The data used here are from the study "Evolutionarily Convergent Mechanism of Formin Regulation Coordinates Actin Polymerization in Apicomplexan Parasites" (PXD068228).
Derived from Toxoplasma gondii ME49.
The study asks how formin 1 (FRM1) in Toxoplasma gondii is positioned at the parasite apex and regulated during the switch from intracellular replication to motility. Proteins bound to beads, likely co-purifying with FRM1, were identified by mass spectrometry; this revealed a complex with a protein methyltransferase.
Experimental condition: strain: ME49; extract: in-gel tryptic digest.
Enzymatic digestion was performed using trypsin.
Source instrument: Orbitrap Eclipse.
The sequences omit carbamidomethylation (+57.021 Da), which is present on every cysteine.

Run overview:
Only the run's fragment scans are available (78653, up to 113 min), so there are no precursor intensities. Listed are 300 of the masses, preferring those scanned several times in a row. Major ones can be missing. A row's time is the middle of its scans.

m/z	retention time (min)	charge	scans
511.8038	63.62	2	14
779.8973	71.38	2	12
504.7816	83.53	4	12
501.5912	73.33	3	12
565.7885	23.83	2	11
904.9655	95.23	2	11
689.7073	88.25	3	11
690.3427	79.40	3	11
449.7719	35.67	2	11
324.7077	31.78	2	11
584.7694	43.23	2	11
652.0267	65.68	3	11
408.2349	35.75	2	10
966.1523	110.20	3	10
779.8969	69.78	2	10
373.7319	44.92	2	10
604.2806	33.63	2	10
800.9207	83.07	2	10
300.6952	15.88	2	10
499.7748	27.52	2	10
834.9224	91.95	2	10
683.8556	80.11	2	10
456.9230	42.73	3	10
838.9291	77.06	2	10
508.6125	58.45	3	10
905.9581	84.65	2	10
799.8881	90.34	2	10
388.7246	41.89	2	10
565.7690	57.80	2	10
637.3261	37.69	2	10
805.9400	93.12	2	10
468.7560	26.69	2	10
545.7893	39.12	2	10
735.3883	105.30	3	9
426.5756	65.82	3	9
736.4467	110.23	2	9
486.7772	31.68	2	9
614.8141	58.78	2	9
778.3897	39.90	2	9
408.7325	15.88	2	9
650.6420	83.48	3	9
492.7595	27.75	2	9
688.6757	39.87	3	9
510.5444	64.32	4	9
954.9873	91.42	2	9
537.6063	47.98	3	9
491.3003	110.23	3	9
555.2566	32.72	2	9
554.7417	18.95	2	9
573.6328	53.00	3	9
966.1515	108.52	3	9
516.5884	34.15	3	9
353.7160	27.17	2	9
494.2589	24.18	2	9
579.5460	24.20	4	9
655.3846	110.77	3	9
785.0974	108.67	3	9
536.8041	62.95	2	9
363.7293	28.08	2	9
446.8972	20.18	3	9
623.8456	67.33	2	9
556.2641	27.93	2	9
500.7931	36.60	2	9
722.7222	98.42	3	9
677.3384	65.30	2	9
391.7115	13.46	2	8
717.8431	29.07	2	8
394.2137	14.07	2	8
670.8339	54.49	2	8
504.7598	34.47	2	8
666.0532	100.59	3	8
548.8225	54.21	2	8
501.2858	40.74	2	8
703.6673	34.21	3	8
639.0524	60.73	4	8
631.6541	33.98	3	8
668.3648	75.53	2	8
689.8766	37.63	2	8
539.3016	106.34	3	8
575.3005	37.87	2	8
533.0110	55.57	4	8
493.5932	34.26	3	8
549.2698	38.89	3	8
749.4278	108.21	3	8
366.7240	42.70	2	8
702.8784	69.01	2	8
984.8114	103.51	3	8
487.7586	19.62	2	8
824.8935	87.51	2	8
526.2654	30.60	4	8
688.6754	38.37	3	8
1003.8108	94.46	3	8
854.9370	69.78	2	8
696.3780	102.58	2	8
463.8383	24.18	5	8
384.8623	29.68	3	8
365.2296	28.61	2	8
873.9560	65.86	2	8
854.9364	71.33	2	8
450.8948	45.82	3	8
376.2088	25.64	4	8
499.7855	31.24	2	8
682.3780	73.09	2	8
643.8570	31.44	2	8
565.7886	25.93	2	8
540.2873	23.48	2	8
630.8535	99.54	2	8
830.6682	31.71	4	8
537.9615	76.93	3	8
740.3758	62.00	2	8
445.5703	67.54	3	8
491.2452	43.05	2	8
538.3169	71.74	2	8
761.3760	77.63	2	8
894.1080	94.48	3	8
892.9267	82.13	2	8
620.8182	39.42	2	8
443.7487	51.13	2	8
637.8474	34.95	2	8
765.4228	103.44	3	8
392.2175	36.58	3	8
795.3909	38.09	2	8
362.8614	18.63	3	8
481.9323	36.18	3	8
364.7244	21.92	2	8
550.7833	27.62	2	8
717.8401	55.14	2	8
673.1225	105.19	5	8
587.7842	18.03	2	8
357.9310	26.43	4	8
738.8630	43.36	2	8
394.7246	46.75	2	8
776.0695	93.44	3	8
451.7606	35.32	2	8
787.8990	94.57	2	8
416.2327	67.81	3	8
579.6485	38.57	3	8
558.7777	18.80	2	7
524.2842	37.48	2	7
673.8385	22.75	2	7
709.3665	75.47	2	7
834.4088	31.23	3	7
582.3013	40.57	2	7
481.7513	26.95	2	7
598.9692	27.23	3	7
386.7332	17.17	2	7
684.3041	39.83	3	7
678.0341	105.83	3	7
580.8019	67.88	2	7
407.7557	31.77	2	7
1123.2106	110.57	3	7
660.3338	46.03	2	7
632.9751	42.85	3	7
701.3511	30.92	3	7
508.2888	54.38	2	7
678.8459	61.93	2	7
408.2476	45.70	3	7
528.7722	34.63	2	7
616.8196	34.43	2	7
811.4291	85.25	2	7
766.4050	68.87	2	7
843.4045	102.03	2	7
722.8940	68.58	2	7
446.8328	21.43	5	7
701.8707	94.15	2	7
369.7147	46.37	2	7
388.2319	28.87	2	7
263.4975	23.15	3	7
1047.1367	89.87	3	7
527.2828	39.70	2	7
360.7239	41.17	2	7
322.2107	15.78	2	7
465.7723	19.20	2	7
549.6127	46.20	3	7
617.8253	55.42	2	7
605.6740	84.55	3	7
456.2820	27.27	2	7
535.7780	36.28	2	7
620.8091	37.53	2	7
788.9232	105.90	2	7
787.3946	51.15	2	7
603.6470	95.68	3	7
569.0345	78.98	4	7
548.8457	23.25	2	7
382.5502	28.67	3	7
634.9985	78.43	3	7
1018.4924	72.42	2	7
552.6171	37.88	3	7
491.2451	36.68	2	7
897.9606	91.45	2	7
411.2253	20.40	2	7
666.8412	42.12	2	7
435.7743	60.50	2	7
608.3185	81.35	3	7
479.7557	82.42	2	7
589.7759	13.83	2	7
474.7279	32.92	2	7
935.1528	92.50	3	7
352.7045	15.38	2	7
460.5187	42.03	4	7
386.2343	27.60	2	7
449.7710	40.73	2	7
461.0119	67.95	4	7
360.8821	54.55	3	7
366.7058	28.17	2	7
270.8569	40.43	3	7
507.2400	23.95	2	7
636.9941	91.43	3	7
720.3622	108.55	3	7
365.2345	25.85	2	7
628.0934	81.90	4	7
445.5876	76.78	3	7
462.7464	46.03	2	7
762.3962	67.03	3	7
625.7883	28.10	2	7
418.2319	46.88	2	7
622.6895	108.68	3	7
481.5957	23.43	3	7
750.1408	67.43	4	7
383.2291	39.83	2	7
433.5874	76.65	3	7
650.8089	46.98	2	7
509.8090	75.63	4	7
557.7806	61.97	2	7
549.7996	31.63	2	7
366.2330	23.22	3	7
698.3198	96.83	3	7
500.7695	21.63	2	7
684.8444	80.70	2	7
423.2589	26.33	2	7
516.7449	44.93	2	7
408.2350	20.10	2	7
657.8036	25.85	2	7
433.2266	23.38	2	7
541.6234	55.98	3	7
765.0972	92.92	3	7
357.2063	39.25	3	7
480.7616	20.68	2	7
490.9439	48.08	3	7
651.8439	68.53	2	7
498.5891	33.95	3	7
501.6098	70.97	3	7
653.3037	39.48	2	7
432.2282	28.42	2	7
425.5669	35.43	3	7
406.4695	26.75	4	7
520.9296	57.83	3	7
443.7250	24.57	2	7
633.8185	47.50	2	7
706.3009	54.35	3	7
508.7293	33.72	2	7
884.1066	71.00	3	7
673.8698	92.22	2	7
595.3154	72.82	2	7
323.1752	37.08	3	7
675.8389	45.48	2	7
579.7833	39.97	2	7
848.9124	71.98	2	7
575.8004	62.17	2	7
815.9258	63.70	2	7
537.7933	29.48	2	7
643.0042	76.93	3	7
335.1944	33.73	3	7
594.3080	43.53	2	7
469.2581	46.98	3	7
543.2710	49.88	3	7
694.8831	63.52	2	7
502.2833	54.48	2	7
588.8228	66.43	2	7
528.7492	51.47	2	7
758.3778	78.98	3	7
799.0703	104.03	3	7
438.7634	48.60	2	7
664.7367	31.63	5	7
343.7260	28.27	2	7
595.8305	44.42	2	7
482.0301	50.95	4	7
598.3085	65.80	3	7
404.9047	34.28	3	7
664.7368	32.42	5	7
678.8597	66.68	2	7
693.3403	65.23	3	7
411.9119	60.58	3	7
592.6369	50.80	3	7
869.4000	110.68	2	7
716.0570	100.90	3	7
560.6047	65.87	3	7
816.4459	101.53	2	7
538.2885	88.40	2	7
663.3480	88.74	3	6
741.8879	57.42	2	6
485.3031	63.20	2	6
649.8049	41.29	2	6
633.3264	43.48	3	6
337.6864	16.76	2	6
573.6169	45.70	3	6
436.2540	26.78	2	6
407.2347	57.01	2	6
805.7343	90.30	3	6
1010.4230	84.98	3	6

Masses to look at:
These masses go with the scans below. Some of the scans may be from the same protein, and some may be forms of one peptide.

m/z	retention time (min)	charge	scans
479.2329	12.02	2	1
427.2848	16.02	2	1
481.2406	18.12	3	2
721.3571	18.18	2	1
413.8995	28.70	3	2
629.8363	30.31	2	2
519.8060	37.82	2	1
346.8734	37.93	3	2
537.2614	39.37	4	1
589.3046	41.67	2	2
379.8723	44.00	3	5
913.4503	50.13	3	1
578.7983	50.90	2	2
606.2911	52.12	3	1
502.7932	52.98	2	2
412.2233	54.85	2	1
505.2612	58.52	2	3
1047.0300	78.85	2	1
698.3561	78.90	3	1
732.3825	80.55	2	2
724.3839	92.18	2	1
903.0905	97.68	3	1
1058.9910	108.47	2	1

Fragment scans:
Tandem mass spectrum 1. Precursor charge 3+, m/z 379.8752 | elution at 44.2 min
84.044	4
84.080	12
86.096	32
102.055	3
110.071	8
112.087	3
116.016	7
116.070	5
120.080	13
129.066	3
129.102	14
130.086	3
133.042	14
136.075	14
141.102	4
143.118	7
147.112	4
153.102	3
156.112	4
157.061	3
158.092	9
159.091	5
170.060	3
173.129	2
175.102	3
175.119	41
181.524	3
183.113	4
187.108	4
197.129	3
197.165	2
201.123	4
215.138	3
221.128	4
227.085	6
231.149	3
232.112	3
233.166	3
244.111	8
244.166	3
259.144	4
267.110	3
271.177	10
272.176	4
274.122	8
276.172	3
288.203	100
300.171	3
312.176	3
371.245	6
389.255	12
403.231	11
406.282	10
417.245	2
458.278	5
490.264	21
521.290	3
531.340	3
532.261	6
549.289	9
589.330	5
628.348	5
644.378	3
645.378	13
Sequence: KFICVSDLR
Estimated confidence: 99%
Other candidates: none
Source protein: Pre-mRNA processing splicing factor PRP8 (PRP8, A0A125YYU2)
Labelled peaks: 84.080 (immonium K-NH3) | 86.096 (immonium L/I) | 112.087 (immonium R-NH3) | 120.080 (immonium F) | 133.042 (immonium C(cam)) | 158.092 (y1-NH3) | 175.119 (y1) | 187.108 (internal-VS) | 259.144 (b2-NH3) | 271.177 (y2-NH3) | 274.122 (internal-IC) | 276.172 (b2) | 288.203 (y2) | 371.245 (b3-H2O) | 389.255 (b3) | 403.231 (y3) | 490.264 (y4) | 521.290 (a4) | 532.261 (b4-NH3) | 549.289 (b4) | 589.330 (y5)

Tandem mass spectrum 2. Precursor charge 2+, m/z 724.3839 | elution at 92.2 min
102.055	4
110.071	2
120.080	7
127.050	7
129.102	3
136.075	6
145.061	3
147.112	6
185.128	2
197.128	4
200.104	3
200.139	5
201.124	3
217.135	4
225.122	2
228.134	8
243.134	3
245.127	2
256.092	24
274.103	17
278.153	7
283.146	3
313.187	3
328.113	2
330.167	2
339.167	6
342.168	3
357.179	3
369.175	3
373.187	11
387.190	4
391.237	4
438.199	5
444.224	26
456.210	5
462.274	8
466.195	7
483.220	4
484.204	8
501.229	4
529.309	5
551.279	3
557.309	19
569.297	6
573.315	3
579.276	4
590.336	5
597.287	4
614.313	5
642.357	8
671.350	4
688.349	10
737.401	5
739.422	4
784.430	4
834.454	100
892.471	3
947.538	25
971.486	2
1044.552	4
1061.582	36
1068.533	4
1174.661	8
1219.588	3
Sequence: GSELNLPFQAIMK
Estimated confidence: 99%
Other candidates: none
Source protein: Pre-mRNA processing splicing factor PRP8 (PRP8, A0A125YYU2)
Labelled peaks: 102.055 (immonium E) | 120.080 (immonium F) | 127.050 (b2-H2O) | 129.102 (y1-H2O) | 145.061 (b2) | 147.112 (y1) | 185.128 (internal-AI) | 200.104 (internal-QA) | 200.139 (internal-LN-CO) | 217.135 (internal-PF-CO) | 225.122 (internal-EL-H2O) | 228.134 (internal-LN) | 243.134 (internal-EL) | 245.127 (internal-PF) | 256.092 (b3-H2O) | 274.103 (b3) | 278.153 (y2) | 313.187 (internal-QAI) | 330.167 (internal-SEL) | 339.167 (internal-ELN-H2O) | 357.179 (internal-ELN) | 369.175 (b4-H2O) | 373.187 (internal-PFQ) | 387.190 (b4) | 391.237 (y3) | 444.224 (internal-PFQA) | 462.274 (y4) | 483.220 (b5-H2O) | 484.204 (b5-NH3) | 501.229 (b5) | 557.309 (internal-PFQAI) | 590.336 (y5) | 597.287 (b6-NH3) | 614.313 (b6) | 688.349 (internal-PFQAIM) | 737.401 (y6) | 834.454 (y7) | 947.538 (y8) | 1044.552 (y9-NH3) | 1061.582 (y9) | 1174.661 (y10)

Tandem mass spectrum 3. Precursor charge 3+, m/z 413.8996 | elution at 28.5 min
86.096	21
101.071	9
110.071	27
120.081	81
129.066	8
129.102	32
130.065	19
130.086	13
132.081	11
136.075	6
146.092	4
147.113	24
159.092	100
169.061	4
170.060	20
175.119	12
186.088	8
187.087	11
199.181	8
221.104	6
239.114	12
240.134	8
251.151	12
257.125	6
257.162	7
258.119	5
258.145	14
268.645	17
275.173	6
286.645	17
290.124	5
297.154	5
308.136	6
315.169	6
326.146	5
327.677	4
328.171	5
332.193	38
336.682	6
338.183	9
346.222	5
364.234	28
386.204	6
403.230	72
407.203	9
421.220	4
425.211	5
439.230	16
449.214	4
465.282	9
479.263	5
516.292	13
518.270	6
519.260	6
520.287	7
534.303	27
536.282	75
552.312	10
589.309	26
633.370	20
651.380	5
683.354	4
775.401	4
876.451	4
Sequence: IIHTSVWAGQK
Estimated confidence: 99%
Other candidates: none
Source protein: Pre-mRNA processing splicing factor PRP8 (PRP8, A0A125YYU2)
Labelled peaks: 86.096 (immonium L/I) | 101.071 (immonium Q) | 110.071 (immonium H) | 129.066 (internal-AG) | 129.102 (y1-H2O) | 130.086 (y1-NH3) | 147.113 (y1) | 159.092 (immonium W) | 186.088 (internal-GQ) | 199.181 (a2) | 221.104 (internal-HT-H2O) | 239.114 (internal-HT) | 251.151 (internal-IH) | 257.125 (internal-AGQ) | 257.162 (y2-H2O) | 258.145 (y2-NH3) | 275.173 (y2) | 286.645 (y5-NH3 2+) | 308.136 (internal-HTS-H2O) | 315.169 (y3-NH3) | 326.146 (internal-HTS) | 332.193 (y3) | 346.222 (b3-H2O) | 364.234 (b3) | 386.204 (y4-NH3) | 403.230 (y4) | 425.211 (internal-HTSV) | 439.230 (internal-IHTS) | 465.282 (b4) | 534.303 (b5-H2O) | 552.312 (b5) | 589.309 (y5) | 633.370 (b6-H2O) | 651.380 (b6) | 876.451 (y8)

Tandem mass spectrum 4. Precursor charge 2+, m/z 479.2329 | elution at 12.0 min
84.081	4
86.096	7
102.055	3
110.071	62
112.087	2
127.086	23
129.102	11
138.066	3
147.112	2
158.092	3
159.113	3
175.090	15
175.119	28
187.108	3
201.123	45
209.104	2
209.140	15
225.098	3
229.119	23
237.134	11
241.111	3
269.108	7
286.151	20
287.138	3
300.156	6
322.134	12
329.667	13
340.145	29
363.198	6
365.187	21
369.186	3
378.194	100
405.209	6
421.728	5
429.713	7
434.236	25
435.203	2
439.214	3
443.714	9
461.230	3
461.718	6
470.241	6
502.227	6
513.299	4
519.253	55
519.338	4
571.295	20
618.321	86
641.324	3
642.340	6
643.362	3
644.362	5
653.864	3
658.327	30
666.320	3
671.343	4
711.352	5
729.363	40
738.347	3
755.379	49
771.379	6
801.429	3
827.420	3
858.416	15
Sequence: AMHVNTER
Estimated confidence: 99%
Other candidates: none
Source protein: Pre-mRNA processing splicing factor PRP8 (PRP8, A0A125YYU2)
Labelled peaks: 102.055 (immonium E) | 110.071 (immonium H) | 112.087 (immonium R-NH3) | 158.092 (y1-NH3) | 175.090 (a2) | 175.119 (y1) | 209.140 (internal-HV-CO) | 237.134 (internal-HV) | 241.111 (internal-MH-CO) | 269.108 (internal-MH) | 286.151 (y2-H2O) | 287.138 (y2-NH3) | 322.134 (b3-H2O) | 340.145 (b3) | 369.186 (y6-H2O 2+) | 378.194 (y6 2+) | 405.209 (y3) | 435.203 (y7-NH3 2+) | 439.214 (b4) | 443.714 (y7 2+) | 502.227 (y4-NH3) | 519.253 (y4) | 618.321 (y5) | 738.347 (y6-NH3) | 755.379 (y6)

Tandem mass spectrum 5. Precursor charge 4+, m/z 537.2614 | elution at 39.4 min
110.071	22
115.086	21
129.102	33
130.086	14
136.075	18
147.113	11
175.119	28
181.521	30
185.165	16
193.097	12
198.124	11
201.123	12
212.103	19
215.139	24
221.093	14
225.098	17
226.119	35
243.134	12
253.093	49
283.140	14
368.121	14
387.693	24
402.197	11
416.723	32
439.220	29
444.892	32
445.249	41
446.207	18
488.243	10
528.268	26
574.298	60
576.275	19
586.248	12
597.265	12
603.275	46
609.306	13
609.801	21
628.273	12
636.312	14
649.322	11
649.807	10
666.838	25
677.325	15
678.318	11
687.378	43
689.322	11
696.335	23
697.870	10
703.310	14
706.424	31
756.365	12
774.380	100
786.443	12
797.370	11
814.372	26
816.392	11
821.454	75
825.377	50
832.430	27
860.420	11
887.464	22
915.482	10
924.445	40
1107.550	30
Sequence: SNKDTGPNPQGYLPTHYEK
Estimated confidence: 99%
Other candidates: none
Source protein: Pre-mRNA processing splicing factor PRP8 (PRP8, A0A125YYU2)
Labelled peaks: 110.071 (immonium H) | 129.102 (y1-H2O) | 130.086 (y1-NH3) | 136.075 (immonium Y) | 147.113 (y1) | 283.140 (internal-PQG) | 387.693 (y6 2+) | 402.197 (internal-KDTG) | 439.220 (y3) | 444.892 (y11 3+) | 446.207 (internal-PQGY) | 576.275 (y4) | 586.248 (b6-NH3) | 603.275 (b6) | 609.306 (y10-H2O 2+) | 609.801 (y10-NH3 2+) | 628.273 (internal-PTHYE) | 666.838 (y11 2+) | 677.325 (y5) | 678.318 (b13-NH3 2+) | 756.365 (y6-H2O) | 774.380 (y6) | 814.372 (b8) | 887.464 (y7) | 1107.550 (y9)

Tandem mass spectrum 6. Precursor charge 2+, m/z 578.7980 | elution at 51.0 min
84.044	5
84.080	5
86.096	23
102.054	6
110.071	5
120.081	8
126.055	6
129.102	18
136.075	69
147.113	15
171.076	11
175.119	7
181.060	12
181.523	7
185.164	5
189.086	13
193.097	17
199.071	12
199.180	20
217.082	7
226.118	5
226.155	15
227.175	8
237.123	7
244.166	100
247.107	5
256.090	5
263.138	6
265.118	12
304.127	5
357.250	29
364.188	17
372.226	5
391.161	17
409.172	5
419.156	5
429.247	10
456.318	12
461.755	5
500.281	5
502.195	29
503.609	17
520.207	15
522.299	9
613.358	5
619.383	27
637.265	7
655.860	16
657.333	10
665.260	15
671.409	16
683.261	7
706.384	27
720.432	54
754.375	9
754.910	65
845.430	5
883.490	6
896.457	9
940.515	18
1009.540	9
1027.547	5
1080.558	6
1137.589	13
Sequence: ESGYTYVLPK
Estimated confidence: 99%
Other candidates: none
Source protein: Pre-mRNA processing splicing factor PRP8 (PRP8, A0A125YYU2)
Labelled peaks: 84.044 (immonium E-H2O) | 84.080 (immonium K-NH3) | 86.096 (immonium L/I) | 102.054 (a1) | 129.102 (y1-H2O) | 136.075 (immonium Y) | 147.113 (y1) | 189.086 (a2) | 199.071 (b2-H2O) | 217.082 (b2) | 226.155 (y2-H2O) | 237.123 (internal-YT-CO) | 244.166 (y2) | 247.107 (internal-YT-H2O) | 256.090 (b3-H2O) | 263.138 (internal-YV) | 265.118 (internal-YT) | 357.250 (y3) | 364.188 (internal-TYV) | 409.172 (internal-SGYT) | 419.156 (b4-H2O) | 456.318 (y4) | 461.755 (y8-H2O 2+) | 520.207 (b5-H2O) | 619.383 (y5) | 683.261 (b6-H2O) | 720.432 (y6) | 883.490 (y7) | 940.515 (y8) | 1009.540 (y9-H2O) | 1027.547 (y9)

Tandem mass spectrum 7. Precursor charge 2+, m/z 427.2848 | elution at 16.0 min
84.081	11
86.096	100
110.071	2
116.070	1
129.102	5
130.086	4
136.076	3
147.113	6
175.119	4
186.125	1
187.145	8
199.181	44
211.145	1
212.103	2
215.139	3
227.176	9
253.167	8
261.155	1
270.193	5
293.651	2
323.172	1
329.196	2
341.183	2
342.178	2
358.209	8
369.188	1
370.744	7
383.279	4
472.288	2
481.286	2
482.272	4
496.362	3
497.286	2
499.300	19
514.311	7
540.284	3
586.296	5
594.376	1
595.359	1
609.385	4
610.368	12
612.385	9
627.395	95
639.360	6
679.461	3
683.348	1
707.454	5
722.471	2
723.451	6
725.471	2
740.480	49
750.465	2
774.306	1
Sequence: IILRPNK
Estimated confidence: 99%
Other candidates: none
Source protein: Pre-mRNA processing splicing factor PRP8 (PRP8, A0A125YYU2)
Labelled peaks: 84.081 (immonium K-NH3) | 86.096 (immonium L/I) | 129.102 (y1-H2O) | 130.086 (y1-NH3) | 147.113 (y1) | 199.181 (a2) | 212.103 (internal-PN) | 227.176 (b2) | 261.155 (y2) | 270.193 (internal-LR) | 341.183 (y3-NH3) | 358.209 (y3) | 370.744 (y6 2+) | 383.279 (internal-ILR) | 481.286 (internal-LRPN) | 496.362 (b4) | 497.286 (y4-NH3) | 514.311 (y4) | 610.368 (y5-NH3) | 627.395 (y5) | 679.461 (a6) | 707.454 (b6) | 723.451 (y6-NH3) | 740.480 (y6)

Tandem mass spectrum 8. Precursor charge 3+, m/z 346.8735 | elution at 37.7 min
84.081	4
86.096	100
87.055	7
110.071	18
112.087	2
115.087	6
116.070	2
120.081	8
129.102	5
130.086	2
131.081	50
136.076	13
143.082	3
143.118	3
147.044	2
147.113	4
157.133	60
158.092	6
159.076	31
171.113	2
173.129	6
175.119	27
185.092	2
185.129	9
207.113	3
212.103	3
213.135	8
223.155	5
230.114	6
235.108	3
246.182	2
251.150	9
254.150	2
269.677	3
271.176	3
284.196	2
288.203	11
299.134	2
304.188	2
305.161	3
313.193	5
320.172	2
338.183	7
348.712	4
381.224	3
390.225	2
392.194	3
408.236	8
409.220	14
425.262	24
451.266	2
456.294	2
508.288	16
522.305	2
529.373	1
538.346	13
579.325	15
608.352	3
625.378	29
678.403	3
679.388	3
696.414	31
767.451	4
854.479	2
Sequence: AISAASLHLR
Estimated confidence: 99%
Other candidates: none
Source protein: Pre-mRNA processing splicing factor PRP8 (PRP8, A0A125YYU2)
Labelled peaks: 86.096 (immonium L/I) | 110.071 (immonium H) | 112.087 (immonium R-NH3) | 115.087 (internal-AA-CO) | 131.081 (internal-SA-CO) | 143.082 (internal-AA) | 157.133 (a2) | 158.092 (y1-NH3) | 159.076 (internal-SA) | 175.119 (y1) | 185.129 (b2) | 212.103 (internal-SAA-H2O) | 213.135 (y3 2+) | 223.155 (internal-LH-CO) | 230.114 (internal-SAA) | 251.150 (internal-LH) | 254.150 (b3-H2O) | 269.677 (y4 2+) | 271.176 (y2-NH3) | 288.203 (y2) | 304.188 (y5-H2O 2+) | 313.193 (y5 2+) | 320.172 (internal-SLH-H2O) | 338.183 (internal-SLH) | 348.712 (y6 2+) | 408.236 (y3-NH3) | 409.220 (internal-ASLH) | 425.262 (y3) | 451.266 (internal-SLHL) | 538.346 (y4) | 608.352 (y5-NH3) | 625.378 (y5) | 678.403 (y6-H2O) | 679.388 (y6-NH3) | 696.414 (y6) | 767.451 (y7) | 854.479 (y8)

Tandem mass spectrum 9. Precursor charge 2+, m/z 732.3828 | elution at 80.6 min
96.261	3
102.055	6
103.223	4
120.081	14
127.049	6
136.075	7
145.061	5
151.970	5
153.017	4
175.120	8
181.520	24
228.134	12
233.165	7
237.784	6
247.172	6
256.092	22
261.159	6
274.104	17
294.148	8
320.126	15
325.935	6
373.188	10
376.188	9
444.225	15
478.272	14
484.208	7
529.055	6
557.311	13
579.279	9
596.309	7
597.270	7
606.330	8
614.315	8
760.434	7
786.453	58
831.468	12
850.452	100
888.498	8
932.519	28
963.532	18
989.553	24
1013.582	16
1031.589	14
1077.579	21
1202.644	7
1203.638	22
Against scan 2, the neutral mass is about 16.00 Da heavier. The peaks in common include scan 2's b2, b3 and b6. Moved by the same mass: scan 2's y2 to 294.148, y4 to 478.272, y5 to 606.330, y7 to 850.452, y8 to 963.532.
Sequence: GSELNLPFQAIM(+15.99)K
Estimated confidence: 99%
Other candidates: none
Source protein: Pre-mRNA processing splicing factor PRP8 (PRP8, A0A125YYU2)
Labelled peaks: 102.055 (immonium E) | 120.081 (immonium F) | 127.049 (b2-H2O) | 145.061 (b2) | 228.134 (internal-LN) | 256.092 (b3-H2O) | 274.104 (b3) | 294.148 (y2) | 373.188 (internal-PFQ) | 444.225 (internal-PFQA) | 478.272 (y4) | 484.208 (b5-NH3) | 557.311 (internal-PFQAI) | 596.309 (b6-H2O) | 606.330 (y5) | 614.315 (b6) | 786.453 (y7-CH4SO) | 850.452 (y7) | 963.532 (y8) | 1013.582 (y9-CH4SO) | 1077.579 (y9)

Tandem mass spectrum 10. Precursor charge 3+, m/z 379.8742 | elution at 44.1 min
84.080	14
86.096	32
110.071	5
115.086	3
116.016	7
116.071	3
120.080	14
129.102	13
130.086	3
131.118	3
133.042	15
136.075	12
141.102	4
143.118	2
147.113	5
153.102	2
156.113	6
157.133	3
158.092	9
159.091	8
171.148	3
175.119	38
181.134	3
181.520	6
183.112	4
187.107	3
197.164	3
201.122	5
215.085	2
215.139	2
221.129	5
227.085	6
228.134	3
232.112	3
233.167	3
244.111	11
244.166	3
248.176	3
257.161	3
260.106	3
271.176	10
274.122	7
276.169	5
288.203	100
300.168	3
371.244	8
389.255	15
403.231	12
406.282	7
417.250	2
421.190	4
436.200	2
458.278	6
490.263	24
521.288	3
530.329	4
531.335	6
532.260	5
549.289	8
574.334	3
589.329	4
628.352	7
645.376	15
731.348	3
The same precursor as scan 1 and at about the same time. Recurring here: scan 1's b2, b3, b4, y1, y2, y3, y4 and y5.
Sequence: KFICVSDLR
Estimated confidence: 99%
Other candidates: none
Source protein: Pre-mRNA processing splicing factor PRP8 (PRP8, A0A125YYU2)
Labelled peaks: 84.080 (immonium K-NH3) | 86.096 (immonium L/I) | 120.080 (immonium F) | 133.042 (immonium C(cam)) | 158.092 (y1-NH3) | 175.119 (y1) | 187.107 (internal-VS) | 232.112 (internal-CV-CO) | 248.176 (a2) | 260.106 (internal-CV) | 271.176 (y2-NH3) | 274.122 (internal-IC) | 276.169 (b2) | 288.203 (y2) | 371.244 (b3-H2O) | 389.255 (b3) | 403.231 (y3) | 421.190 (internal-FIC) | 490.263 (y4) | 521.288 (a4) | 532.260 (b4-NH3) | 549.289 (b4) | 589.329 (y5) | 731.348 (y6-H2O)

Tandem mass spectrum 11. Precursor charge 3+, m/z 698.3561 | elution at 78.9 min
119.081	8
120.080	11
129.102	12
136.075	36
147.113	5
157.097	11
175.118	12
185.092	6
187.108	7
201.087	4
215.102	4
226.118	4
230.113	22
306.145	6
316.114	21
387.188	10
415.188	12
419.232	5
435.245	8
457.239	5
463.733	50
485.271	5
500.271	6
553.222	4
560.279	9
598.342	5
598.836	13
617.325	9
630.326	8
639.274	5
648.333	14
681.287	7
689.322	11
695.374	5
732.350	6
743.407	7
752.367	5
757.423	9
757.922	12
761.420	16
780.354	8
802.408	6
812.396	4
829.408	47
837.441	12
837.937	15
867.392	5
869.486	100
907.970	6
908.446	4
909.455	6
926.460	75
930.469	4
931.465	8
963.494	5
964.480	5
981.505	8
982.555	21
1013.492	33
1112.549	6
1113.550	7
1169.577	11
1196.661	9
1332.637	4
Sequence: TQIAAYLYGVSPPDNEQVK
Estimated confidence: 99%
Other candidates: none
Source protein: Pre-mRNA processing splicing factor PRP8 (PRP8, A0A125YYU2)
Labelled peaks: 129.102 (y1-H2O) | 136.075 (immonium Y) | 147.113 (y1) | 157.097 (internal-GV) | 185.092 (internal-SP) | 187.108 (internal-VS) | 230.113 (b2) | 306.145 (internal-AAY) | 419.232 (internal-IAAY) | 463.733 (y8 2+) | 485.271 (b5) | 553.222 (internal-PPDNE) | 617.325 (y5) | 630.326 (b6-H2O) | 648.333 (b6) | 681.287 (internal-PPDNEQ) | 732.350 (y6) | 743.407 (b7-H2O) | 761.420 (b7) | 829.408 (y7) | 908.446 (y8-H2O) | 926.460 (y8) | 963.494 (b9-H2O) | 964.480 (b9-NH3) | 981.505 (b9) | 1013.492 (y9) | 1112.549 (y10) | 1113.550 (y10 isotope) | 1169.577 (y11) | 1332.637 (y12)
Probable second peptide in the scan: VNQYPSCSLLQLEGVNDR [z=3] - 175.118 (y1) | 560.279 (y5) | 689.322 (b6) | 802.408 (y7) | 930.469 (y8)

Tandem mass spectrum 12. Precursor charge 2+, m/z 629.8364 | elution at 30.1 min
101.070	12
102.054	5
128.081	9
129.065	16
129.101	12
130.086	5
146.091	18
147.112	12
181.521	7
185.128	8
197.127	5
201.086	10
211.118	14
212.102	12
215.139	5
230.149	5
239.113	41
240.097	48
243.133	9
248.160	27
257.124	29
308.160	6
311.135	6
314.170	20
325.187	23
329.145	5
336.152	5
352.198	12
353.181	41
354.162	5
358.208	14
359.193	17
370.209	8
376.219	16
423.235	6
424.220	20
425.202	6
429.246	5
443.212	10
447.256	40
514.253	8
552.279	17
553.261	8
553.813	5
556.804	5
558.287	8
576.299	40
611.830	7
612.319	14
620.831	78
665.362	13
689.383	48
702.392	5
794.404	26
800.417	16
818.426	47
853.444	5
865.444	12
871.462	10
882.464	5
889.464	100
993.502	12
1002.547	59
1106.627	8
Sequence: QQIAEIEAQTK
Estimated confidence: 99%
Other candidates: none
Source protein: Pre-mRNA processing splicing factor PRP8 (PRP8, A0A125YYU2)
Labelled peaks: 101.070 (a1) | 102.054 (immonium E) | 129.101 (y1-H2O) | 130.086 (y1-NH3) | 147.112 (y1) | 185.128 (internal-IA) | 201.086 (internal-AE) | 215.139 (internal-EI-CO) | 230.149 (y2-H2O) | 239.113 (b2-H2O) | 240.097 (b2-NH3) | 243.133 (internal-EI) | 248.160 (y2) | 257.124 (b2) | 311.135 (internal-EAQ-H2O) | 314.170 (internal-IAE) | 329.145 (internal-EAQ) | 352.198 (b3-H2O) | 353.181 (b3-NH3) | 358.208 (y3-H2O) | 359.193 (y3-NH3) | 370.209 (b3) | 376.219 (y3) | 423.235 (b4-H2O) | 424.220 (b4-NH3) | 429.246 (y4-H2O) | 443.212 (internal-AEIE) | 447.256 (y4) | 552.279 (b5-H2O) | 553.261 (b5-NH3) | 556.804 (y10-H2O 2+) | 558.287 (y5-H2O) | 576.299 (y5) | 620.831 (precursor-H2O 2+) | 665.362 (b6-H2O) | 689.383 (y6) | 794.404 (b7-H2O) | 800.417 (y7-H2O) | 818.426 (y7) | 865.444 (b8-H2O) | 889.464 (y8) | 993.502 (b9-H2O) | 1002.547 (y9)

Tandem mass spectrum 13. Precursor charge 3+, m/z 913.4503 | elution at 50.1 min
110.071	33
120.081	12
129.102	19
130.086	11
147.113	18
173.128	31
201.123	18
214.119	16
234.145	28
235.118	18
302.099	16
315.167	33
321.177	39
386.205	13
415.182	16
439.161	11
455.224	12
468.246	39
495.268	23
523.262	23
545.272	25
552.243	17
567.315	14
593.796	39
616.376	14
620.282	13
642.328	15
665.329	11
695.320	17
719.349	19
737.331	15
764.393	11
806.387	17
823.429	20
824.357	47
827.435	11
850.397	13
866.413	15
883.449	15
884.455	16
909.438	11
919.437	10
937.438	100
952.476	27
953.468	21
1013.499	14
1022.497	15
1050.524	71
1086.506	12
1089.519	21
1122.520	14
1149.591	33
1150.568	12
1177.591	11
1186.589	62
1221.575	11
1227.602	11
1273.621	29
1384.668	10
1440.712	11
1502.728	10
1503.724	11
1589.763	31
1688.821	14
Sequence: TVNAHGDEIIVSTQSPHEQQVFSSK
Estimated confidence: 99%
Other candidates: none
Source protein: Pre-mRNA processing splicing factor PRP8 (PRP8, A0A125YYU2)
Labelled peaks: 110.071 (immonium H) | 120.081 (immonium F) | 129.102 (y1-H2O) | 130.086 (y1-NH3) | 147.113 (y1) | 173.128 (a2) | 201.123 (b2) | 214.119 (internal-VN) | 234.145 (y2) | 235.118 (internal-PH) | 302.099 (internal-GDE) | 315.167 (b3) | 321.177 (y3) | 386.205 (b4) | 415.182 (internal-GDEI) | 439.161 (internal-HGDE) | 468.246 (y4) | 495.268 (a5) | 523.262 (b5) | 545.272 (y9 2+) | 567.315 (y5) | 593.796 (y10 2+) | 620.282 (internal-PHEQQ) | 695.320 (b7) | 719.349 (internal-PHEQQV) | 823.429 (y7) | 824.357 (b8) | 909.438 (a9) | 919.437 (b9-H2O) | 937.438 (b9) | 952.476 (y8) | 1013.499 (b19-H2O 2+) | 1022.497 (b19 2+) | 1050.524 (b10) | 1086.506 (b20 2+) | 1089.519 (y9) | 1149.591 (b11) | 1186.589 (y10) | 1273.621 (y11) | 1384.668 (y12-NH3) | 1502.728 (y13) | 1503.724 (y13 isotope) | 1589.763 (y14) | 1688.821 (y15)

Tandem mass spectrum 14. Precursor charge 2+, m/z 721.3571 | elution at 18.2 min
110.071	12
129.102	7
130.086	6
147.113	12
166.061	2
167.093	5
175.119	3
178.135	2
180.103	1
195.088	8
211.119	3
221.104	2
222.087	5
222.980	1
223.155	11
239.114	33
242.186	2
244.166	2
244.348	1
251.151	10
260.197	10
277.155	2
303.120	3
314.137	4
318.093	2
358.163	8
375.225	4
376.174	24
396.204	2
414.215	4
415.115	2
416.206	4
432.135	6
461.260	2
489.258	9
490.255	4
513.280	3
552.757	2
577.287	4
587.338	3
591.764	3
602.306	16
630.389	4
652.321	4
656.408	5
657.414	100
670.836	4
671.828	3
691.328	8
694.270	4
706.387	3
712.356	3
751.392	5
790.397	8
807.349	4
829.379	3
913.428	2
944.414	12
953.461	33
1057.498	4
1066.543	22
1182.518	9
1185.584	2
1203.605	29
Sequence: THHIYVNSDDIK
Estimated confidence: 99%
Other candidates: none
Source protein: Pre-mRNA processing splicing factor PRP8 (PRP8, A0A125YYU2)
Labelled peaks: 110.071 (immonium H) | 129.102 (y1-H2O) | 130.086 (y1-NH3) | 147.113 (y1) | 211.119 (a2) | 221.104 (b2-H2O) | 223.155 (internal-HI-CO) | 239.114 (b2) | 242.186 (y2-H2O) | 251.151 (internal-HI) | 260.197 (y2) | 277.155 (internal-IY) | 318.093 (internal-SDD) | 358.163 (b3-H2O) | 375.225 (y3) | 376.174 (b3) | 414.215 (internal-HIY) | 432.135 (internal-NSDD) | 489.258 (b4) | 490.255 (y4) | 513.280 (internal-HIYV) | 577.287 (y5) | 591.764 (b10 2+) | 602.306 (y10 2+) | 652.321 (b5) | 670.836 (y11 2+) | 691.328 (y6) | 712.356 (precursor-H2O 2+) | 751.392 (b6) | 790.397 (y7) | 953.461 (y8) | 1066.543 (y9) | 1182.518 (b10) | 1185.584 (y10-H2O) | 1203.605 (y10)

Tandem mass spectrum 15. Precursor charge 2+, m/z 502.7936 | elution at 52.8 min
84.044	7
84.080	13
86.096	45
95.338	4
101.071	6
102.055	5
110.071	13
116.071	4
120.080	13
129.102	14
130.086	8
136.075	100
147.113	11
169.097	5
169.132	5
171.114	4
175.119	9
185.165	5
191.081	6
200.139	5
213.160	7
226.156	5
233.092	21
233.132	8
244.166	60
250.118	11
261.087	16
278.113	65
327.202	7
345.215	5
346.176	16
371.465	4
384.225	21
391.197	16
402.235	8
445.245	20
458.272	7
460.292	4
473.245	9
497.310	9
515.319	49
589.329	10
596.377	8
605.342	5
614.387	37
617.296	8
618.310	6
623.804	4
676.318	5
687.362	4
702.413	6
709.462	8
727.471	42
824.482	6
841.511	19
Sequence: YNLVLGTPK
Estimated confidence: 99%
Other candidates: none
Source protein: Pre-mRNA processing splicing factor PRP8 (PRP8, A0A125YYU2)
Labelled peaks: 84.080 (immonium K-NH3) | 86.096 (immonium L/I) | 129.102 (y1-H2O) | 130.086 (y1-NH3) | 136.075 (immonium Y) | 147.113 (y1) | 171.114 (internal-LG) | 185.165 (internal-LV-CO) | 213.160 (internal-LV) | 226.156 (y2-H2O) | 244.166 (y2) | 250.118 (a2) | 261.087 (b2-NH3) | 278.113 (b2) | 327.202 (y3-H2O) | 345.215 (y3) | 384.225 (y4-H2O) | 391.197 (b3) | 402.235 (y4) | 497.310 (y5-H2O) | 515.319 (y5) | 596.377 (y6-H2O) | 614.387 (y6) | 709.462 (y7-H2O) | 727.471 (y7) | 824.482 (y8-NH3) | 841.511 (y8)

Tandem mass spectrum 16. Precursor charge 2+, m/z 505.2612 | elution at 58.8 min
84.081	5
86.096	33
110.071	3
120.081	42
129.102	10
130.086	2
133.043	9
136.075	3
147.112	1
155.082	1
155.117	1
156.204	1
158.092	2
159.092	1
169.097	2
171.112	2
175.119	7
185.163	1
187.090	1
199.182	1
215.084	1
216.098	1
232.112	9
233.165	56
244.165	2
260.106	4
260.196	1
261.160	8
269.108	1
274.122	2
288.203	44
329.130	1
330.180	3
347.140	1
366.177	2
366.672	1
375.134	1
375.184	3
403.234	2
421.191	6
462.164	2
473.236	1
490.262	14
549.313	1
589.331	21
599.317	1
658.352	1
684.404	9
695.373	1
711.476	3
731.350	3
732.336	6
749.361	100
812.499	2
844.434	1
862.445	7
Compared with scan 10, the neutral mass is about 128.09 Da lighter. The peaks in common include scan 10's y1, y2, y3, y4 and y5. Shifted by that mass: that scan's b3 to 261.160 (b2 here), b4 to 421.191 (b3 here).
Sequence: FICVSDLR
Estimated confidence: 99%
Other candidates: none
Source protein: Pre-mRNA processing splicing factor PRP8 (PRP8, A0A125YYU2)
Labelled peaks: 86.096 (immonium L/I) | 120.081 (immonium F) | 133.043 (immonium C(cam)) | 158.092 (y1-NH3) | 175.119 (y1) | 232.112 (internal-CV-CO) | 233.165 (a2) | 260.106 (internal-CV) | 261.160 (b2) | 274.122 (internal-IC) | 288.203 (y2) | 329.130 (internal-CVS-H2O) | 347.140 (internal-CVS) | 366.177 (y6-H2O 2+) | 366.672 (y6-NH3 2+) | 375.184 (y6 2+) | 403.234 (y3) | 421.191 (b3) | 462.164 (internal-CVSD) | 473.236 (y4-NH3) | 490.262 (y4) | 589.331 (y5) | 731.350 (y6-H2O) | 732.336 (y6-NH3) | 749.361 (y6) | 844.434 (y7-H2O) | 862.445 (y7)

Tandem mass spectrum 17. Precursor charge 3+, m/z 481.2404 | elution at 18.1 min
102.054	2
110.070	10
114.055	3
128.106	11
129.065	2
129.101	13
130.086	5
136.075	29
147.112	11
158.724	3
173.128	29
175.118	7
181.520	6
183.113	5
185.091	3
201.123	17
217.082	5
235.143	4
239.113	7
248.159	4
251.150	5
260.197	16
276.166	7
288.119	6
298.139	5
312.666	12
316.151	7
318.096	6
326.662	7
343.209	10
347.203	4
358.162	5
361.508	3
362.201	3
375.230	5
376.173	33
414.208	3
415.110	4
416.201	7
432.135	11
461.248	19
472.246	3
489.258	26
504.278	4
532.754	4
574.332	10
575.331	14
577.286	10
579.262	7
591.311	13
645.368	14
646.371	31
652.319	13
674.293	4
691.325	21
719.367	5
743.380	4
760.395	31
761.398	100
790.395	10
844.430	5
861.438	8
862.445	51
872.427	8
Same neutral mass as scan 14, at another charge and at about the same time. The peaks in common include that scan's b3, b4, b5, y1, y2, y5, y6 and y7.
Sequence: THHIYVNSDDIK
Estimated confidence: 99%
Other candidates: none
Source protein: Pre-mRNA processing splicing factor PRP8 (PRP8, A0A125YYU2)
Labelled peaks: 110.070 (immonium H) | 129.101 (y1-H2O) | 130.086 (y1-NH3) | 136.075 (immonium Y) | 147.112 (y1) | 239.113 (b2) | 260.197 (y2) | 318.096 (internal-SDD) | 326.662 (b5 2+) | 358.162 (b3-H2O) | 376.173 (b3) | 432.135 (internal-NSDD) | 472.246 (y4-H2O) | 489.258 (b4) | 577.286 (y5) | 652.319 (b5) | 674.293 (y6-NH3) | 691.325 (y6) | 790.395 (y7)

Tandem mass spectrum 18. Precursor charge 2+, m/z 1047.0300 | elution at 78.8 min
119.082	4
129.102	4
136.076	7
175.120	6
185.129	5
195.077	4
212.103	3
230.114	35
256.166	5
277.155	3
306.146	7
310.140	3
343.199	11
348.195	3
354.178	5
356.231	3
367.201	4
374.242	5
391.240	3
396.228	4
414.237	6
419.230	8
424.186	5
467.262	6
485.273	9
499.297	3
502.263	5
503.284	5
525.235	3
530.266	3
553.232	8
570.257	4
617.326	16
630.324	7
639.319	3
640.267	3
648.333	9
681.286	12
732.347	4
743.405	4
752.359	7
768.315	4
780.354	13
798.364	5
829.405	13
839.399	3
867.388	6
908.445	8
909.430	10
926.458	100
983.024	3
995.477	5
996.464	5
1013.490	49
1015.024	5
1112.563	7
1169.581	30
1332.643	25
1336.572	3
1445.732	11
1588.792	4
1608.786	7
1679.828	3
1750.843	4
The same neutral mass as scan 11, in a different charge state and at about the same time. The peaks in common include scan 11's y5, y6, y7, y8, y9, y10, y11 and y12.
Sequence: TQIAAYLYGVSPPDNEQVK
Estimated confidence: 99%
Other candidates: none
Source protein: Pre-mRNA processing splicing factor PRP8 (PRP8, A0A125YYU2)
Labelled peaks: 129.102 (y1-H2O) | 136.076 (immonium Y) | 185.129 (internal-IA) | 212.103 (b2-H2O) | 230.114 (b2) | 256.166 (internal-IAA) | 277.155 (internal-YL) | 306.146 (internal-AAY) | 310.140 (internal-PPD) | 343.199 (b3) | 356.231 (y3-H2O) | 374.242 (y3) | 396.228 (b4-H2O) | 414.237 (b4) | 419.230 (internal-IAAY) | 424.186 (internal-PPDN) | 467.262 (b5-H2O) | 485.273 (b5) | 503.284 (y4) | 617.326 (y5) | 630.324 (b6-H2O) | 648.333 (b6) | 681.286 (internal-PPDNEQ) | 732.347 (y6) | 743.405 (b7-H2O) | 829.405 (y7) | 908.445 (y8-H2O) | 909.430 (y8-NH3) | 926.458 (y8) | 995.477 (y9-H2O) | 996.464 (y9-NH3) | 1013.490 (y9) | 1112.563 (y10) | 1169.581 (y11) | 1332.643 (y12) | 1445.732 (y13) | 1608.786 (y14) | 1679.828 (y15)

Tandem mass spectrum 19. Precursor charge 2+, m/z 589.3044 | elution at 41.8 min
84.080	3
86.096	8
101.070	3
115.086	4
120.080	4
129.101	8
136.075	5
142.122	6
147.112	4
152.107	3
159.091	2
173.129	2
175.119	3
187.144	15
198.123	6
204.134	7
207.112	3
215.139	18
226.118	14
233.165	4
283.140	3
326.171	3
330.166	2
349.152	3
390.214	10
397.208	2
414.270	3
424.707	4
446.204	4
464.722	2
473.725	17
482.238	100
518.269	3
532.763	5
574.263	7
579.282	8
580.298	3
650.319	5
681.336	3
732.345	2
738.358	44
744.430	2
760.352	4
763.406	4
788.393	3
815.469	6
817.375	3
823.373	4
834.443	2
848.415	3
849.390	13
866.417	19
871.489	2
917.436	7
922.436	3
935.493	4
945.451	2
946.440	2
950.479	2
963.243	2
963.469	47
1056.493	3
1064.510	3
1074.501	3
Sequence: LTPQGYQWGK
Estimated confidence: 99%
Other candidates: none
Source protein: Pre-mRNA processing splicing factor PRP8 (PRP8, A0A125YYU2)
Labelled peaks: 84.080 (immonium K-NH3) | 86.096 (immonium L/I) | 101.070 (immonium Q) | 129.101 (y1-H2O) | 136.075 (immonium Y) | 147.112 (y1) | 159.091 (immonium W) | 187.144 (a2) | 198.123 (internal-PQ-CO) | 204.134 (y2) | 215.139 (b2) | 226.118 (internal-PQ) | 283.140 (internal-PQG) | 349.152 (internal-QGY) | 390.214 (y3) | 446.204 (internal-PQGY) | 473.725 (y8-NH3 2+) | 482.238 (y8 2+) | 518.269 (y4) | 532.763 (y9 2+) | 574.263 (internal-PQGYQ) | 580.298 (precursor-H2O 2+) | 681.336 (y5) | 738.358 (y6) | 788.393 (b7) | 849.390 (y7-NH3) | 866.417 (y7) | 946.440 (y8-NH3) | 963.469 (y8) | 1064.510 (y9)

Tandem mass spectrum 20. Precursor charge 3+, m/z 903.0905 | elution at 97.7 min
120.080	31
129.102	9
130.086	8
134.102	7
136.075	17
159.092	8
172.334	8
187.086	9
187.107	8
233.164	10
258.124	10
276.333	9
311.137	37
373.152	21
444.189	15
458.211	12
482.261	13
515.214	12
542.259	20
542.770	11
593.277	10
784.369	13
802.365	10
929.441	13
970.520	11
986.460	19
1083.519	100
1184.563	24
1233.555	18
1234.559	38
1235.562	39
Sequence: AWDAASTVIITCSFTPGSCSLTAYK
Estimated confidence: 90%
Other candidates: none
Source protein: Pre-mRNA processing splicing factor PRP8 (PRP8, A0A125YYU2)
Labelled peaks: 120.080 (immonium F) | 129.102 (y1-H2O) | 130.086 (y1-NH3) | 136.075 (immonium Y) | 159.092 (immonium W) | 258.124 (b2) | 373.152 (b3) | 444.189 (b4) | 482.261 (y4) | 542.259 (y10 2+) | 784.369 (b8-H2O) | 802.365 (b8) | 929.441 (y8) | 986.460 (y9) | 1083.519 (y10) | 1184.563 (y11)

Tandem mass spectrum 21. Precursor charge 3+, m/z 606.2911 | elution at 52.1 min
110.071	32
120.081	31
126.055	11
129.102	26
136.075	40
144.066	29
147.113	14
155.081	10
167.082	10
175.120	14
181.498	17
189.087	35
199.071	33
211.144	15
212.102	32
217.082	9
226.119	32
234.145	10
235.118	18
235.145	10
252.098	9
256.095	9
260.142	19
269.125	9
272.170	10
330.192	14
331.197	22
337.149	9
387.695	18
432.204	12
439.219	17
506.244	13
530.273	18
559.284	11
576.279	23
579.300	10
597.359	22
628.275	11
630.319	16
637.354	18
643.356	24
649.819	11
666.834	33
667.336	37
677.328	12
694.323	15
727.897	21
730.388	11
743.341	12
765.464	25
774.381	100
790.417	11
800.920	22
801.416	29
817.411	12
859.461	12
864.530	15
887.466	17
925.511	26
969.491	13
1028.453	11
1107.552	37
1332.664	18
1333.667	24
Relative to scan 5, this peptide measures about 329.17 Da lighter. Recurring here: that scan's y3, y4, y5, y6, y6 2+, y7, y9 and y11 2+.
Sequence: DTGPNPQGYLPTHYEK
Estimated confidence: 99%
Other candidates: none
Source protein: Pre-mRNA processing splicing factor PRP8 (PRP8, A0A125YYU2)
Labelled peaks: 110.071 (immonium H) | 129.102 (y1-H2O) | 136.075 (immonium Y) | 147.113 (y1) | 189.087 (a2) | 199.071 (b2-H2O) | 217.082 (b2) | 256.095 (b3-H2O) | 269.125 (internal-GPN) | 387.695 (y6 2+) | 439.219 (y3) | 576.279 (y4) | 628.275 (internal-PTHYE) | 666.834 (y11 2+) | 667.336 (y11 2+ isotope) | 677.328 (y5) | 774.381 (y6) | 887.466 (y7) | 1107.552 (y9) | 1332.664 (y11) | 1333.667 (y11 isotope)

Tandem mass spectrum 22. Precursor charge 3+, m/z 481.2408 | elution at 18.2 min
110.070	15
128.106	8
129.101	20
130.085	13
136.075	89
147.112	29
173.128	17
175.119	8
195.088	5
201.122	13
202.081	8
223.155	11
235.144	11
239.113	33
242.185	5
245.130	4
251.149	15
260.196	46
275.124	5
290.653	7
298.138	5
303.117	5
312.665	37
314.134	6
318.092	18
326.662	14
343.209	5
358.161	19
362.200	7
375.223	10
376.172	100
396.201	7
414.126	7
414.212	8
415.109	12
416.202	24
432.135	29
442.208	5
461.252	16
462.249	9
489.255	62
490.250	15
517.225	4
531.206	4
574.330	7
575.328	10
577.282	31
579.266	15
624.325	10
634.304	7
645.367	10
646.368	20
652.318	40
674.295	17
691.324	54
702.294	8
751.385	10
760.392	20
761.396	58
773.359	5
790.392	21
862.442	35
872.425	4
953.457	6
Same neutral mass as scan 14, in a different charge state and at about the same time. Recurring here: that scan's y1, y2, y3, y4, y5, y6, y7 and y8.
Sequence: THHIYVNSDDIK
Estimated confidence: 99%
Other candidates: none
Source protein: Pre-mRNA processing splicing factor PRP8 (PRP8, A0A125YYU2)
Labelled peaks: 110.070 (immonium H) | 129.101 (y1-H2O) | 130.085 (y1-NH3) | 136.075 (immonium Y) | 147.112 (y1) | 202.081 (internal-NS) | 223.155 (internal-HI-CO) | 239.113 (b2) | 242.185 (y2-H2O) | 245.130 (b4 2+) | 251.149 (internal-HI) | 260.196 (y2) | 275.124 (internal-HH) | 318.092 (internal-SDD) | 326.662 (b5 2+) | 358.161 (b3-H2O) | 375.223 (y3) | 376.172 (b3) | 414.212 (internal-HIY) | 432.135 (internal-NSDD) | 489.255 (b4) | 490.250 (y4) | 577.282 (y5) | 624.325 (a5) | 634.304 (b5-H2O) | 652.318 (b5) | 674.295 (y6-NH3) | 691.324 (y6) | 751.385 (b6) | 773.359 (y7-NH3) | 790.392 (y7) | 953.457 (y8)

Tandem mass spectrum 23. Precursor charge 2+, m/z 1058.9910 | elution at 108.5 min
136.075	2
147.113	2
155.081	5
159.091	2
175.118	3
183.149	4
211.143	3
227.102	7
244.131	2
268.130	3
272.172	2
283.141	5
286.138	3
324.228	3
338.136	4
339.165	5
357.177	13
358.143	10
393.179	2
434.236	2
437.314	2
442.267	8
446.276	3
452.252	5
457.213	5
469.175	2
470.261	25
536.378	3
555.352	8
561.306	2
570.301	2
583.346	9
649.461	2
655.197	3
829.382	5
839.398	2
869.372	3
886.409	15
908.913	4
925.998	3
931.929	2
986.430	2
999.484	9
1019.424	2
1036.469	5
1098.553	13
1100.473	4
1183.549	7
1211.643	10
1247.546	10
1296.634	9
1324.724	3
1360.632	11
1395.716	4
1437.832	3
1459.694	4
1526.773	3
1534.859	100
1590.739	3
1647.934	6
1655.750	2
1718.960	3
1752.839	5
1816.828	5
Sequence: ATQPEMVLFNM(+15.99)YDDWLK
Estimated confidence: 99%
Other candidates: none
Source protein: Pre-mRNA processing splicing factor PRP8 (PRP8, A0A125YYU2)
Labelled peaks: 136.075 (immonium Y) | 147.113 (y1) | 155.081 (b2-H2O) | 159.091 (immonium W) | 283.141 (b3-H2O) | 446.276 (y3) | 561.306 (y4) | 839.398 (y6) | 908.913 (y14 2+) | 986.430 (y7) | 1036.469 (y8-CH4SO) | 1100.473 (y8) | 1183.549 (y9-CH4SO) | 1247.546 (y9) | 1296.634 (y10-CH4SO) | 1360.632 (y10) | 1459.694 (y11) | 1590.739 (y12) | 1752.839 (y14-CH4SO) | 1816.828 (y14)
Probable second peptide in the scan: IPSTAIPLLIVIGPNGEEAGR [z=2] - 175.118 (y1) | 211.143 (b2) | 470.261 (b5) | 583.346 (b6) | 829.382 (y8) | 886.409 (y9) | 999.484 (y10) | 1098.553 (y11) | 1211.643 (y12) | 1324.724 (y13) | 1534.859 (y15)

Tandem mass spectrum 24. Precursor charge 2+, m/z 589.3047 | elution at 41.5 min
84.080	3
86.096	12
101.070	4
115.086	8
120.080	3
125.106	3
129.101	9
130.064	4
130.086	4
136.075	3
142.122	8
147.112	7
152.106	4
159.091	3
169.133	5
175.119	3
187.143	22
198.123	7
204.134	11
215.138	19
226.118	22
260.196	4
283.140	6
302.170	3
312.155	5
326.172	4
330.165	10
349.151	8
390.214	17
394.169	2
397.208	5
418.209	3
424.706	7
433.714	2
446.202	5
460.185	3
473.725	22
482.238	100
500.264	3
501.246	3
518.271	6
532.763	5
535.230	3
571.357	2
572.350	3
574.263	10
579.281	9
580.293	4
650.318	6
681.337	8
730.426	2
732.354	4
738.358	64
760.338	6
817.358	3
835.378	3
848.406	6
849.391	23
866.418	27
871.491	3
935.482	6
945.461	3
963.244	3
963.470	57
The same precursor as scan 19 and at about the same time. Shared peaks include scan 19's y3, y4, y5, y6, y7, y8, y8 2+ and y9 2+.
Sequence: LTPQGYQWGK
Estimated confidence: 99%
Other candidates: none
Source protein: Pre-mRNA processing splicing factor PRP8 (PRP8, A0A125YYU2)
Labelled peaks: 84.080 (immonium K-NH3) | 86.096 (immonium L/I) | 101.070 (immonium Q) | 129.101 (y1-H2O) | 130.086 (y1-NH3) | 136.075 (immonium Y) | 147.112 (y1) | 159.091 (immonium W) | 187.143 (a2) | 198.123 (internal-PQ-CO) | 204.134 (y2) | 215.138 (b2) | 226.118 (internal-PQ) | 283.140 (internal-PQG) | 349.151 (internal-QGY) | 390.214 (y3) | 433.714 (y7 2+) | 446.202 (internal-PQGY) | 473.725 (y8-NH3 2+) | 482.238 (y8 2+) | 500.264 (y4-H2O) | 501.246 (y4-NH3) | 518.271 (y4) | 532.763 (y9 2+) | 535.230 (internal-GYQW) | 574.263 (internal-PQGYQ) | 580.293 (precursor-H2O 2+) | 681.337 (y5) | 738.358 (y6) | 760.338 (internal-PQGYQW) | 849.391 (y7-NH3) | 866.418 (y7) | 963.470 (y8)

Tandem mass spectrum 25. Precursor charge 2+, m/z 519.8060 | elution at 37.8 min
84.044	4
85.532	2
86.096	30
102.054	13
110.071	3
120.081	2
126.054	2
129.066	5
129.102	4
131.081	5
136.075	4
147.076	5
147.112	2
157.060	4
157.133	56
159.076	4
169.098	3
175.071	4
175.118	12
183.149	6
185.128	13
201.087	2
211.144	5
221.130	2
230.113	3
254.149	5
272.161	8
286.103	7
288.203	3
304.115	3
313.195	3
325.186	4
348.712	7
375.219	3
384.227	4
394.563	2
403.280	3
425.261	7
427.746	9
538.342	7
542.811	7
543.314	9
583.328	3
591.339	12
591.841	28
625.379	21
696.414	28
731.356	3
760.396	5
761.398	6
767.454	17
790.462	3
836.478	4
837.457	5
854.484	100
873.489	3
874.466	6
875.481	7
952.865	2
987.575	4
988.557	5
The same neutral mass as scan 8, in a different charge state and at about the same time. Recurring here: that scan's y3, y4, y5, y5 2+, y6, y6 2+, y7 and y8.
Sequence: AISAASLHLR
Estimated confidence: 99%
Other candidates: none
Source protein: Pre-mRNA processing splicing factor PRP8 (PRP8, A0A125YYU2)
Labelled peaks: 86.096 (immonium L/I) | 110.071 (immonium H) | 131.081 (internal-SA-CO) | 157.133 (a2) | 159.076 (internal-SA) | 175.118 (y1) | 185.128 (b2) | 230.113 (internal-SAA) | 254.149 (b3-H2O) | 272.161 (b3) | 288.203 (y2) | 313.195 (y5 2+) | 325.186 (b4-H2O) | 348.712 (y6 2+) | 375.219 (y7-H2O 2+) | 384.227 (y7 2+) | 425.261 (y3) | 427.746 (y8 2+) | 538.342 (y4) | 625.379 (y5) | 696.414 (y6) | 767.454 (y7) | 836.478 (y8-H2O) | 837.457 (y8-NH3) | 854.484 (y8)

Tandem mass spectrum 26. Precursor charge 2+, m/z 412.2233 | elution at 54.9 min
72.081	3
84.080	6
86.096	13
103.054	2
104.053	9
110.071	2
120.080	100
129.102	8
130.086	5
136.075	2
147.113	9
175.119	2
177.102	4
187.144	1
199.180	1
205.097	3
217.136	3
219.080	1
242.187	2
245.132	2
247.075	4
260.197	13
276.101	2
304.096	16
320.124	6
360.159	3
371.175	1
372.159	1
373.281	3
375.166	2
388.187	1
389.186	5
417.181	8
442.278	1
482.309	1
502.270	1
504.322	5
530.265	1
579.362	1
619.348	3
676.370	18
Sequence: FGDMILK
Estimated confidence: 99%
Other candidates: none
Source protein: Pre-mRNA processing splicing factor PRP8 (PRP8, A0A125YYU2)
Labelled peaks: 84.080 (immonium K-NH3) | 86.096 (immonium L/I) | 104.053 (immonium M) | 120.080 (immonium F) | 129.102 (y1-H2O) | 130.086 (y1-NH3) | 147.113 (y1) | 177.102 (a2) | 205.097 (b2) | 217.136 (internal-MI-CO) | 219.080 (internal-DM-CO) | 242.187 (y2-H2O) | 245.132 (internal-MI) | 247.075 (internal-DM) | 260.197 (y2) | 304.096 (internal-GDM) | 320.124 (b3) | 360.159 (internal-DMI) | 373.281 (y3) | 417.181 (internal-GDMI) | 504.322 (y4) | 619.348 (y5) | 676.370 (y6)

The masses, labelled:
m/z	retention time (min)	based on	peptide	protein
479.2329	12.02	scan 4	AMHVNTER	PRP8
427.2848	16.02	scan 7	IILRPNK	PRP8
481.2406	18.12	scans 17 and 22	THHIYVNSDDIK	PRP8
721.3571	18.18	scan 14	THHIYVNSDDIK	PRP8
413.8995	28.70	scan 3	IIHTSVWAGQK	PRP8
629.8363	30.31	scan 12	QQIAEIEAQTK	PRP8
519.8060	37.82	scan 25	AISAASLHLR	PRP8
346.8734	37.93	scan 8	AISAASLHLR	PRP8
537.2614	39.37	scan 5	SNKDTGPNPQGYLPTHYEK	PRP8
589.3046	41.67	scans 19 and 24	LTPQGYQWGK	PRP8
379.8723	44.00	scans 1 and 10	KFICVSDLR	PRP8
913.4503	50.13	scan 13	TVNAHGDEIIVSTQSPHEQQVFSSK	PRP8
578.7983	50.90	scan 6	ESGYTYVLPK	PRP8
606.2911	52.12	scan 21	DTGPNPQGYLPTHYEK	PRP8
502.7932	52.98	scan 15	YNLVLGTPK	PRP8
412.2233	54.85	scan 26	FGDMILK	PRP8
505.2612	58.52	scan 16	FICVSDLR	PRP8
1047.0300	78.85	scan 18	TQIAAYLYGVSPPDNEQVK	PRP8
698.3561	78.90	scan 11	TQIAAYLYGVSPPDNEQVK	PRP8
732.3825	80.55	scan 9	GSELNLPFQAIM(+15.99)K	PRP8
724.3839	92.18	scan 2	GSELNLPFQAIMK	PRP8
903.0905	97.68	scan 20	AWDAASTVIITCSFTPGSCSLTAYK	PRP8
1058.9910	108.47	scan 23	ATQPEMVLFNM(+15.99)YDDWLK	PRP8

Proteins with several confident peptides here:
- Scans 1, 2, 3, 4, 5, 6, 7, 8, 9, 10, 11, 12, 13, 14, 15, 16, 17, 18, 19, 20, 21, 22, 23, 24, 25 and 26: 19 peptides of Pre-mRNA processing splicing factor PRP8 (PRP8, A0A125YYU2). These scans cover residues 2023-2033, 2088-2100, 2104-2127, 2144-2151, 2154-2160, 2226-2236, 2248-2272, 2279-2310, 2315-2342, 2407-2460 and 2496-2504 of its 2538 residues.